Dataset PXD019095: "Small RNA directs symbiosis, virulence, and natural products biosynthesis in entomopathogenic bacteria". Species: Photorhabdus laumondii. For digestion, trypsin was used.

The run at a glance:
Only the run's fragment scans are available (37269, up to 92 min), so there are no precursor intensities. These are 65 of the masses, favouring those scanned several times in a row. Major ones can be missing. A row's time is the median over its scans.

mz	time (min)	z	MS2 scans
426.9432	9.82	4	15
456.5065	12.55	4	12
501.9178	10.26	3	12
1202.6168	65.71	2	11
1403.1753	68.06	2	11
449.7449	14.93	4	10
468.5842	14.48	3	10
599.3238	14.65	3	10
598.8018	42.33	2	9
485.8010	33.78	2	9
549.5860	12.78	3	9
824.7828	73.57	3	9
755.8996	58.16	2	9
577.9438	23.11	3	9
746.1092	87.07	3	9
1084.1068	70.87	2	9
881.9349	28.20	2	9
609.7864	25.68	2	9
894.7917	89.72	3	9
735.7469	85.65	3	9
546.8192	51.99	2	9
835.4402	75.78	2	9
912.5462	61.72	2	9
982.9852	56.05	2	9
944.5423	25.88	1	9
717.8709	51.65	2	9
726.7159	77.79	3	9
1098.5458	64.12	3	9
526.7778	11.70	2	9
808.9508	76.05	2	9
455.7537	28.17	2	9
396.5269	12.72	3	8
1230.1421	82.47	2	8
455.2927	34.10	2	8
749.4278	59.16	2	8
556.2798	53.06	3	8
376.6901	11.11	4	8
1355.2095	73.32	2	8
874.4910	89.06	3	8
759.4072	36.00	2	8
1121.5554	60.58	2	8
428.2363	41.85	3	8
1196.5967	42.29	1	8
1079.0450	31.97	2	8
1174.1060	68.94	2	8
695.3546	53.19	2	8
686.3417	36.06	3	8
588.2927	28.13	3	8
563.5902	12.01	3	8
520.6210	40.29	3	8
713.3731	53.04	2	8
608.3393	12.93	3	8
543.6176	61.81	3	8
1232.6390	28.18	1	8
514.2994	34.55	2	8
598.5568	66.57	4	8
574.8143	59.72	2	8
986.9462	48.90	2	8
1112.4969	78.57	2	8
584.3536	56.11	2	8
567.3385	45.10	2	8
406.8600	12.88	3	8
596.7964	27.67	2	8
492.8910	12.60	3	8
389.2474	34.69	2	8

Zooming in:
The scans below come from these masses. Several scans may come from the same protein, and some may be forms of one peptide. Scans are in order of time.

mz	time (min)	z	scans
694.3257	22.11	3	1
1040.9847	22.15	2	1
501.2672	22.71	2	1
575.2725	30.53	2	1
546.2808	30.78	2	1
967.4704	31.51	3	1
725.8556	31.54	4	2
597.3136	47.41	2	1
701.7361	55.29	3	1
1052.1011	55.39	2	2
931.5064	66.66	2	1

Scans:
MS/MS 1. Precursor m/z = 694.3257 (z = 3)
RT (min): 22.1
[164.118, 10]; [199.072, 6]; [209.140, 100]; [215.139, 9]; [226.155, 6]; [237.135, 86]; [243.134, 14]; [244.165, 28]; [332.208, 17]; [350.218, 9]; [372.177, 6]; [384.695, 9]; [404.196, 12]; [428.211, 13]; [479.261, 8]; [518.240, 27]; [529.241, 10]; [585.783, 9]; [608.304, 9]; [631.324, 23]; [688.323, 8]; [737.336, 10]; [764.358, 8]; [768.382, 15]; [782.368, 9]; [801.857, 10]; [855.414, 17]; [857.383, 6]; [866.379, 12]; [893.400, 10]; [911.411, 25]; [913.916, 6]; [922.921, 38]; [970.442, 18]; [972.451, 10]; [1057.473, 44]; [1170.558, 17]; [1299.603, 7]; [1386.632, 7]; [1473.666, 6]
Peak labels:
* 209.14 = a2
* 237.14 = b2
* 1057.47 = y9
* 922.92 = y16^2
* 244.17 = y2
* 518.24 = y4
* 911.41 = b8
* 631.32 = y5
* 970.44 = y8
* 332.21 = b3-H2O
* 1170.56 = y10
* 855.41 = y7
* 768.38 = y6
* 243.13 = LE internal
* 428.21 = y7^2
* 404.20 = y3
* 866.38 = y15^2
* 529.24 = y9^2
* 801.86 = y14^2
* 972.45 = y17^2
* 737.34 = y13^2
* 893.40 = b8-H2O
* 585.78 = y10^2
* 384.70 = y6^2
* 782.37 = b7
* 350.22 = b3
* 608.30 = b5
* 215.14 = LE-CO internal
* 479.26 = b4
* 688.32 = p-H2O^3
* 764.36 = b7-H2O
* 1299.60 = y11
* 1386.63 = y12
* 913.92 = y16-H2O^2
* 1473.67 = y13
* 372.18 = LEE internal
* 226.16 = y2-H2O
First choice: HVLEESSELSDSHINC[Carbamidomethyl]PK - firm, 99%

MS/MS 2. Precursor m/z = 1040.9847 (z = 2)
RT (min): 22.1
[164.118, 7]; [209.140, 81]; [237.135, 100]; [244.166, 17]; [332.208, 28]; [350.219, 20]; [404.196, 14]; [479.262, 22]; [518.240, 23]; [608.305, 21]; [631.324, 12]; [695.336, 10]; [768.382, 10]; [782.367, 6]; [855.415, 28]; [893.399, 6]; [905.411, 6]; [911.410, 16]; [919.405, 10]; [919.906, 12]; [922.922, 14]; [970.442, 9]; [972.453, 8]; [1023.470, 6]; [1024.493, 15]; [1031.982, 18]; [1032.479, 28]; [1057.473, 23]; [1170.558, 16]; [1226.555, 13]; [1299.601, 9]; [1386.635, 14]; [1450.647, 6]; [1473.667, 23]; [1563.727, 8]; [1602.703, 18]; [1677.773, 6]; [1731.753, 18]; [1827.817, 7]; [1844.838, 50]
Same neutral mass as scan 1, in a different charge state and at about the same time. The peaks in common include scan 1's y8, y9, y10, y11, y12, y13, y16^2 and y17^2.
Peak labels:
* 237.14 = b2
* 209.14 = a2
* 1844.84 = y16
* 332.21 = b3-H2O
* 855.42 = y7
* 1032.48 = p-NH3^2
* 518.24 = y4
* 1057.47 = y9
* 1473.67 = y13
* 479.26 = b4
* 608.31 = b5
* 350.22 = b3
* 1731.75 = y15
* 1602.70 = y14
* 1031.98 = p-H2O^2
* 244.17 = y2
* 1170.56 = y10
* 911.41 = b8
* 1024.49 = b9
* 404.20 = y3
* 922.92 = y16^2
* 1386.64 = y12
* 1226.56 = b11
* 919.91 = b16^2 M+1
* 631.32 = y5
* 768.38 = y6
* 919.41 = b16^2
* 695.34 = b6
* 1299.60 = y11
* 970.44 = y8
* 972.45 = y17^2
* 1563.73 = b14
* 1827.82 = y16-NH3
* 782.37 = b7
* 1450.65 = b13
* 1677.77 = b15
* 893.40 = b8-H2O
First choice: HVLEESSELSDSHINC[Carbamidomethyl]PK - firm, 99%

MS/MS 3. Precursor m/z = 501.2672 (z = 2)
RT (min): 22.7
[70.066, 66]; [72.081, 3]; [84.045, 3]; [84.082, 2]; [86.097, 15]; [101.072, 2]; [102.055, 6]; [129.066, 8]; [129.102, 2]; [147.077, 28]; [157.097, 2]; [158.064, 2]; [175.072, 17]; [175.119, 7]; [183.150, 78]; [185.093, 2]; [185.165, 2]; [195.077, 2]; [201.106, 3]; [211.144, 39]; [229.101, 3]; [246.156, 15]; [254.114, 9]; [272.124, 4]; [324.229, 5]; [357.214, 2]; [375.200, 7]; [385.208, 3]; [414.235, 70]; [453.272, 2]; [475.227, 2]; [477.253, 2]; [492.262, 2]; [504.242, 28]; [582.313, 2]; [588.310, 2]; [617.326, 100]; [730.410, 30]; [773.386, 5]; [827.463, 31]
Peak labels:
* 617.33 = y5
* 183.15 = PI-CO internal
* 414.24 = y7^2
* 70.07 = immonium P
* 211.14 = PI internal
* 827.46 = y7
* 730.41 = y6
* 147.08 = a2
* 504.24 = y4
* 175.07 = b2
* 86.10 = immonium L/I
* 246.16 = y2
* 254.11 = b3-H2O
* 375.20 = y3
* 175.12 = y1
* 102.06 = immonium E
* 324.23 = PIL internal
* 272.12 = b3
* 84.05 = immonium E-H2O
* 385.21 = b4
* 357.21 = a4
* 582.31 = PILEE internal
* 157.10 = SP-CO internal
* 185.09 = SP internal
* 453.27 = PILE internal
* 492.26 = p-H2O^2
First choice: SSPILEEAR - firm, 99%

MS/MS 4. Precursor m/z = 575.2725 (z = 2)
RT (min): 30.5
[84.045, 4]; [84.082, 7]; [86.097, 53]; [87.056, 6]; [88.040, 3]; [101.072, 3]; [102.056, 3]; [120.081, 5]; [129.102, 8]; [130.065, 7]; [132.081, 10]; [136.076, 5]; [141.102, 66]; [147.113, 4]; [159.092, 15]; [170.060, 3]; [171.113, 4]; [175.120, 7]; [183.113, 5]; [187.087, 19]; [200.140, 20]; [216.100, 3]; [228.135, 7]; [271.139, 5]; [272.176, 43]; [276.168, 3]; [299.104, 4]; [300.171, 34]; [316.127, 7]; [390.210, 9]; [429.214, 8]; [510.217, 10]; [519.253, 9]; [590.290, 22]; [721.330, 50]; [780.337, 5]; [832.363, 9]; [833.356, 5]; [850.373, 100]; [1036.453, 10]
Peak labels:
* 850.37 = y7
* 86.10 = immonium L/I
* 721.33 = y6
* 272.18 = a2
* 300.17 = b2
* 590.29 = y5
* 159.09 = immonium W
* 510.22 = y8-NH3^2
* 1036.45 = y8
* 832.36 = y7-H2O
* 390.21 = y3
* 519.25 = y4
* 429.21 = b3
* 175.12 = y1
* 316.13 = WE internal
* 87.06 = immonium N
* 833.36 = y7-H2O M+1
* 84.05 = immonium E-H2O
* 102.06 = immonium E
* 216.10 = NT internal
* 276.17 = y2
First choice: LWEMAENTR - firm, 99%

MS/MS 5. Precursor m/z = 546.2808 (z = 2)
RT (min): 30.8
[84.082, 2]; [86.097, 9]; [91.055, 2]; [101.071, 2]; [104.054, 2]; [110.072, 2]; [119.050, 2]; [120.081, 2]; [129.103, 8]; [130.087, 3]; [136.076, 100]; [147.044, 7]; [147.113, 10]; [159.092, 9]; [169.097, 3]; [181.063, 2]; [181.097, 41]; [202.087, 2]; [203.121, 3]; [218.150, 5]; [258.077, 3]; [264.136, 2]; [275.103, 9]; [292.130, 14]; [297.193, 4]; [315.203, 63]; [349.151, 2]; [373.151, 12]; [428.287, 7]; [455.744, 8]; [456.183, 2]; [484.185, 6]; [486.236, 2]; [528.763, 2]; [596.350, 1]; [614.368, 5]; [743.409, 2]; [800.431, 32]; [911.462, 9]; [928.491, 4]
Peak labels:
* 136.08 = immonium Y
* 315.20 = y3
* 800.43 = y7
* 292.13 = b2
* 373.15 = GEW internal
* 147.11 = y1
* 911.46 = y8-NH3
* 275.10 = b2-NH3
* 86.10 = immonium L/I
* 159.09 = immonium W
* 129.10 = y1-H2O
* 455.74 = y8-H2O^2
* 428.29 = y4
* 218.15 = y2
* 614.37 = y5
* 928.49 = y8
* 297.19 = y3-H2O
* 130.09 = y1-NH3
* 169.10 = PA internal
* 84.08 = immonium K-NH3
* 486.24 = GEWL internal
* 349.15 = b3
* 264.14 = a2
* 743.41 = y6
* 101.07 = immonium Q
First choice: YQGEWLPAK - firm, 99%

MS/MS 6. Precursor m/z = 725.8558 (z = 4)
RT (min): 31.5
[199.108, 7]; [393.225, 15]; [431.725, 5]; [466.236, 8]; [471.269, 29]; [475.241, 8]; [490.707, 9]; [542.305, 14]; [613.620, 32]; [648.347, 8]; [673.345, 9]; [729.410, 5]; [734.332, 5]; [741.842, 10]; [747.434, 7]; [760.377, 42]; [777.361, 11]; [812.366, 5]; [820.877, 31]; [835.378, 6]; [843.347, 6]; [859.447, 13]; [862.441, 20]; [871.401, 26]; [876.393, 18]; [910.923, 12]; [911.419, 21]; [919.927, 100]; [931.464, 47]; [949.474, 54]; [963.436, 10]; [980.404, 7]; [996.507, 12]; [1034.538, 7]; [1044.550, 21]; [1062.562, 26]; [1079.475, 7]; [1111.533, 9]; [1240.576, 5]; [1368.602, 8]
Peak labels:
* 919.93 = y18^2
* 949.47 = b10
* 931.46 = b10-H2O
* 760.38 = y8
* 613.62 = y18^3
* 820.88 = y16^2
* 471.27 = y5
* 871.40 = y17^2
* 1062.56 = b11
* 911.42 = y18-NH3^2
* 1044.55 = b11-H2O
* 862.44 = b9
* 393.23 = b4
* 542.31 = y6
* 859.45 = y9
* 996.51 = y10
* 910.92 = y18-H2O^2
* 777.36 = y15^2
* 741.84 = y14^2
* 673.35 = y7
* 1111.53 = y11
* 475.24 = b10^2
* 466.24 = b10-H2O^2
* 648.35 = b7
* 199.11 = PT internal
* 1240.58 = y12
* 431.73 = b9^2
* 729.41 = b8-H2O
* 812.37 = y16-NH3^2
First choice: ALAHPASVDSLPTSANQEDHVSMAPAAGR - firm, 99%

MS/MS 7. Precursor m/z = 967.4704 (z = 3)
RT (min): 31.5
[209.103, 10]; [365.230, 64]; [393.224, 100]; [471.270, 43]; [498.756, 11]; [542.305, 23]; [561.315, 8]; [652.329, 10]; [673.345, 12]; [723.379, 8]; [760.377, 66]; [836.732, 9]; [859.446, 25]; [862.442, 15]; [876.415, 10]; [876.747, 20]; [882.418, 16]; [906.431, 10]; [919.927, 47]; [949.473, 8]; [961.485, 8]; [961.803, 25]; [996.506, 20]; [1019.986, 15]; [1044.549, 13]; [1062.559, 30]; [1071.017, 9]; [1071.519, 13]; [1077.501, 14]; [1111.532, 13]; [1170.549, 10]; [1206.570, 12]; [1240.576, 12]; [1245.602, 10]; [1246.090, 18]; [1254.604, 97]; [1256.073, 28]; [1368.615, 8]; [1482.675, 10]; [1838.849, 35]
Same neutral mass as scan 6, in a different charge state and at about the same time. Shared peaks include that scan's y6, y7, y8, y9, y10, y11, y12 and y18^2.
Peak labels:
* 393.22 = b4
* 1254.60 = y25^2
* 760.38 = y8
* 365.23 = a4
* 919.93 = y18^2
* 471.27 = y5
* 1838.85 = y18
* 1062.56 = b11
* 859.45 = y9
* 961.80 = p-NH3^3
* 542.31 = y6
* 996.51 = y10
* 1246.09 = y25-NH3^2
* 882.42 = y26^3
* 862.44 = b9
* 1019.99 = y20^2
* 1077.50 = y21^2
* 1111.53 = y11
* 1071.52 = b21^2 M+1
* 1044.55 = b11-H2O
* 1206.57 = b24-H2O^2
* 1240.58 = y12
* 673.35 = y7
* 498.76 = y10^2
* 1482.68 = y14
* 1170.55 = y23^2
* 209.10 = AH internal
* 1071.02 = b21^2
* 561.32 = b6
* 949.47 = b10
First choice: ALAHPASVDSLPTSANQEDHVSMAPAAGR - firm, 99%

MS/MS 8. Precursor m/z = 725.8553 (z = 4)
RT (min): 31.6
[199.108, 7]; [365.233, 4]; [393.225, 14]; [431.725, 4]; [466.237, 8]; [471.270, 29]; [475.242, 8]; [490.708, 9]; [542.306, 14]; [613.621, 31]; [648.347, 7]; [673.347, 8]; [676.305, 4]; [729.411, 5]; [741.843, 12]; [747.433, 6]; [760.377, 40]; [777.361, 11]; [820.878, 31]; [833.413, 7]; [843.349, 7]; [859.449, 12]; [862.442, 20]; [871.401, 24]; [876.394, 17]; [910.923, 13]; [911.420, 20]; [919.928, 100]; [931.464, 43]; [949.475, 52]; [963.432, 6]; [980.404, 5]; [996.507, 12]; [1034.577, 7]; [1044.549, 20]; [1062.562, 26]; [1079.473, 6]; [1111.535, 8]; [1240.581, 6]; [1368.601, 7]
Same precursor as scan 6 and at about the same time. Recurring here: scan 6's y11, y12, y14^2, y15^2, y16^2, y17^2, y18^2 and y18^3.
Peak labels:
* 919.93 = y18^2
* 949.48 = b10
* 931.46 = b10-H2O
* 760.38 = y8
* 820.88 = y16^2
* 613.62 = y18^3
* 471.27 = y5
* 1062.56 = b11
* 871.40 = y17^2
* 1044.55 = b11-H2O
* 911.42 = y18-NH3^2
* 862.44 = b9
* 393.23 = b4
* 542.31 = y6
* 910.92 = y18-H2O^2
* 741.84 = y14^2
* 996.51 = y10
* 859.45 = y9
* 777.36 = y15^2
* 1111.54 = y11
* 475.24 = b10^2
* 466.24 = b10-H2O^2
* 673.35 = y7
* 1034.58 = a11
* 648.35 = b7
* 199.11 = PT internal
* 1240.58 = y12
* 729.41 = b8-H2O
* 676.31 = y13-NH3^2
* 365.23 = a4
* 431.73 = b9^2
First choice: ALAHPASVDSLPTSANQEDHVSMAPAAGR - firm, 99%

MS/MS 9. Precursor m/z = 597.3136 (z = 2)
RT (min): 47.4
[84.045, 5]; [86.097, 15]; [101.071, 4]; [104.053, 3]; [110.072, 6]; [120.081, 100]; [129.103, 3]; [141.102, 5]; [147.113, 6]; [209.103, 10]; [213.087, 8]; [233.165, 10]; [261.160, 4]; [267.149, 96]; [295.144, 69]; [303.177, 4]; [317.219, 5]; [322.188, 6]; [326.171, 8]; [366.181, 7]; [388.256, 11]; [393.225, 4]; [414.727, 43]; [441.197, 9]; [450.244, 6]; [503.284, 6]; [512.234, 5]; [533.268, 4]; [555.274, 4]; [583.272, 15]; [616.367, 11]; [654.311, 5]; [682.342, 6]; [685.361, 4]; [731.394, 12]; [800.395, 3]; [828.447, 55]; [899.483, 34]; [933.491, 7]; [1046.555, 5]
Peak labels:
* 120.08 = immonium F
* 267.15 = a2
* 295.14 = b2
* 828.45 = y8
* 414.73 = y8^2
* 899.48 = y9
* 86.10 = immonium L/I
* 583.27 = PDIDAA internal
* 731.39 = y7
* 616.37 = y6
* 388.26 = y4
* 441.20 = PDID internal
* 213.09 = PD internal
* 326.17 = PDI internal
* 366.18 = b3
* 503.28 = y5
* 147.11 = y1
* 450.24 = y9^2
* 512.23 = PDIDA internal
* 317.22 = y3
* 1046.56 = y10
* 129.10 = y1-H2O
First choice: FFAPDIDAAVK - firm, 99%

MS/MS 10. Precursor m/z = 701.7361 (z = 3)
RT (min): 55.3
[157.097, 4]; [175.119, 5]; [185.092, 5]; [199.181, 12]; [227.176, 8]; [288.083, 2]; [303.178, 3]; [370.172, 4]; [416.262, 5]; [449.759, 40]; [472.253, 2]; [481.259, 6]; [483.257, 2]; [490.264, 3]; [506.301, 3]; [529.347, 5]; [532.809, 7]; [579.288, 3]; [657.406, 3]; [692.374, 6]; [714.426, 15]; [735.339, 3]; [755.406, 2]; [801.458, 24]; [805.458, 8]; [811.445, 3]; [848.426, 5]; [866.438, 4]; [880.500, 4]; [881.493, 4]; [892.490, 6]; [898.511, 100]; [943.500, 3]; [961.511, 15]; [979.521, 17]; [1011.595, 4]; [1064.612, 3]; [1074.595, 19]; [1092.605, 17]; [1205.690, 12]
Peak labels:
* 898.51 = y8
* 449.76 = y8^2
* 801.46 = y7
* 1074.60 = b10-H2O
* 979.52 = b9
* 1092.61 = b10
* 961.51 = b9-H2O
* 714.43 = y6
* 199.18 = a2
* 1205.69 = b11
* 805.46 = b7
* 227.18 = b2
* 481.26 = b9-H2O^2
* 892.49 = b8
* 692.37 = b6
* 416.26 = y3
* 529.35 = y4
* 175.12 = y1
* 185.09 = PS internal
* 881.49 = y8-NH3
* 370.17 = PSGQ internal
* 880.50 = y8-H2O
* 157.10 = PS-CO internal
* 1011.60 = y9
* 303.18 = y2
* 1064.61 = a10
* 490.26 = b9^2
* 506.30 = y9^2
* 657.41 = y5
* 483.26 = PSGQI internal
First choice: LLAEQHLSSLLPSGQILQR - firm, 99%

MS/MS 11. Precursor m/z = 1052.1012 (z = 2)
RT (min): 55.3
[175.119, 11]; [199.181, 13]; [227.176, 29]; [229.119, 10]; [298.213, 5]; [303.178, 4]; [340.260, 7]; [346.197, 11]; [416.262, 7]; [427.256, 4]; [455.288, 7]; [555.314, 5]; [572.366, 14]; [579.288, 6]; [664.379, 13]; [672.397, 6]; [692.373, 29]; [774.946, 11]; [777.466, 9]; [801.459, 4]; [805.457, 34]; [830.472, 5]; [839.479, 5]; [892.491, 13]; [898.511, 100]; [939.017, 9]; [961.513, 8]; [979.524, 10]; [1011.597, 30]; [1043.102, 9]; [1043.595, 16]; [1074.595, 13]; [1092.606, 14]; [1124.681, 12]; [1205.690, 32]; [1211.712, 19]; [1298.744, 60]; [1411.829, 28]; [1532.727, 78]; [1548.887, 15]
The same neutral mass as scan 10, in a different charge state and at about the same time. Shared peaks include that scan's b10, b11, y1, y2, y3, y7, y8 and y9.
Peak labels:
* 898.51 = y8
* 1298.74 = y12
* 805.46 = b7
* 1205.69 = b11
* 1011.60 = y9
* 692.37 = b6
* 227.18 = b2
* 1411.83 = y13
* 1211.71 = y11
* 1043.60 = p-NH3^2
* 1548.89 = y14
* 1092.61 = b10
* 1074.60 = b10-H2O
* 199.18 = a2
* 664.38 = a6
* 892.49 = b8
* 1124.68 = y10
* 774.95 = y14^2
* 175.12 = y1
* 979.52 = b9
* 939.02 = y17^2
* 777.47 = a7
* 1043.10 = p-H2O^2
* 961.51 = b9-H2O
* 416.26 = y3
* 555.31 = b5
* 298.21 = b3
* 801.46 = y7
* 427.26 = b4
* 303.18 = y2
First choice: LLAEQHLSSLLPSGQILQR - firm, 99%

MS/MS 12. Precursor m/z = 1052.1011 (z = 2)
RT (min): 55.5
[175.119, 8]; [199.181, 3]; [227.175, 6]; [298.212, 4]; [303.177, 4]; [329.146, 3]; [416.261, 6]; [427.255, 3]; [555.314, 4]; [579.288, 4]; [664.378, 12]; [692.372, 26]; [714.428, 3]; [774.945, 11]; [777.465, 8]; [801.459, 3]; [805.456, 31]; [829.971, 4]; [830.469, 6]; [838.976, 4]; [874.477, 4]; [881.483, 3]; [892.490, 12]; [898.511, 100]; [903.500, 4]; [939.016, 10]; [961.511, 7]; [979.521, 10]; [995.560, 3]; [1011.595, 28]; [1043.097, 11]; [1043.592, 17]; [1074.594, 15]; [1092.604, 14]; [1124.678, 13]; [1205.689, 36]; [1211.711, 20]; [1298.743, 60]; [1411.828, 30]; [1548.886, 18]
The same precursor as scan 11 and at about the same time. The peaks in common include scan 11's y9, y10, y11, y12, y13, y14, y14^2 and y17^2.
Peak labels:
* 898.51 = y8
* 1298.74 = y12
* 1205.69 = b11
* 805.46 = b7
* 1411.83 = y13
* 1011.60 = y9
* 692.37 = b6
* 1211.71 = y11
* 1548.89 = y14
* 1043.59 = p-NH3^2
* 1074.59 = b10-H2O
* 1092.60 = b10
* 1124.68 = y10
* 892.49 = b8
* 664.38 = a6
* 774.95 = y14^2
* 1043.10 = p-H2O^2
* 939.02 = y17^2
* 979.52 = b9
* 175.12 = y1
* 777.47 = a7
* 961.51 = b9-H2O
* 416.26 = y3
* 830.47 = y15-NH3^2
* 227.18 = b2
* 555.31 = b5
* 829.97 = y15-H2O^2
* 303.18 = y2
* 838.98 = y15^2
* 903.50 = y16^2
* 298.21 = b3
* 874.48 = b8-H2O
* 329.15 = AEQ internal
* 881.48 = y8-NH3
* 995.56 = y18^2
* 427.26 = b4
* 199.18 = a2
* 801.46 = y7
* 714.43 = y6
First choice: LLAEQHLSSLLPSGQILQR - firm, 99%

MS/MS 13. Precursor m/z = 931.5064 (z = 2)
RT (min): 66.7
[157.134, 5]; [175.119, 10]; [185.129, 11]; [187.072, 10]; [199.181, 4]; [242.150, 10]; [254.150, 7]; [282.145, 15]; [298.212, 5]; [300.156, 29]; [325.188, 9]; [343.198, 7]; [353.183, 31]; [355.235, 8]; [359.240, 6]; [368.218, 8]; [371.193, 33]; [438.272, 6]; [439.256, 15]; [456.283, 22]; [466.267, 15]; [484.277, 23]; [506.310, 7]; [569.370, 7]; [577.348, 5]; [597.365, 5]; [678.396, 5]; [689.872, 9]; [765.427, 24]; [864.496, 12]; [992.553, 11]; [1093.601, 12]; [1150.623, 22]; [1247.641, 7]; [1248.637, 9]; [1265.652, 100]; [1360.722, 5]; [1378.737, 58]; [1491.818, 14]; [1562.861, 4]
Peak labels:
* 1265.65 = y12
* 1378.74 = y13
* 371.19 = b4
* 353.18 = b4-H2O
* 300.16 = b3
* 765.43 = y7
* 484.28 = b5
* 456.28 = a5
* 1150.62 = y11
* 282.15 = b3-H2O
* 466.27 = b5-H2O
* 1491.82 = y14
* 864.50 = y8
* 1093.60 = y10
* 992.55 = y9
* 185.13 = LA internal
* 187.07 = b2
* 242.15 = GLA internal
* 175.12 = y1
* 1248.64 = y12-H2O M+1
* 689.87 = y13^2
* 355.24 = GLAL internal
* 1247.64 = y12-H2O
* 506.31 = y4
* 569.37 = a6
* 343.20 = a4
* 359.24 = y3
* 1360.72 = y13-H2O
* 597.37 = b6
* 577.35 = y5
* 298.21 = LAL internal
* 157.13 = LA-CO internal
* 678.40 = y6
* 1562.86 = y15
First choice: EGLALLN[Deamidated]GTQVSTAFALR - firm, 99%

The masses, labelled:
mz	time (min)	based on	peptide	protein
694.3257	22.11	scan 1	HVLEESSELSDSHINC[Carbamidomethyl]PK	hutH
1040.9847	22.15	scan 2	HVLEESSELSDSHINC[Carbamidomethyl]PK	hutH
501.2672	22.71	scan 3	SSPILEEAR	hutH
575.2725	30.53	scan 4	LWEMAENTR	hutH
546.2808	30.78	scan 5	YQGEWLPAK	hutH
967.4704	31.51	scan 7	ALAHPASVDSLPTSANQEDHVSMAPAAGR	hutH
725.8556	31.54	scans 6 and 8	ALAHPASVDSLPTSANQEDHVSMAPAAGR	hutH
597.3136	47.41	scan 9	FFAPDIDAAVK	hutH
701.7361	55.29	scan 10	LLAEQHLSSLLPSGQILQR	hutH
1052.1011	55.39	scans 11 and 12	LLAEQHLSSLLPSGQILQR	hutH
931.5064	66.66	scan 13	EGLALLN[Deamidated]GTQVSTAFALR	hutH

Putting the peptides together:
- Scans 1, 2, 3, 4, 5, 6, 7, 8, 9, 10, 11, 12 and 13: 8 peptides of Histidine ammonia-lyase (hutH, Q7N296). These scans cover residues 165-173, 190-207, 259-276, 398-426, 428-436, 458-466 and 481-510 of its 514 residues.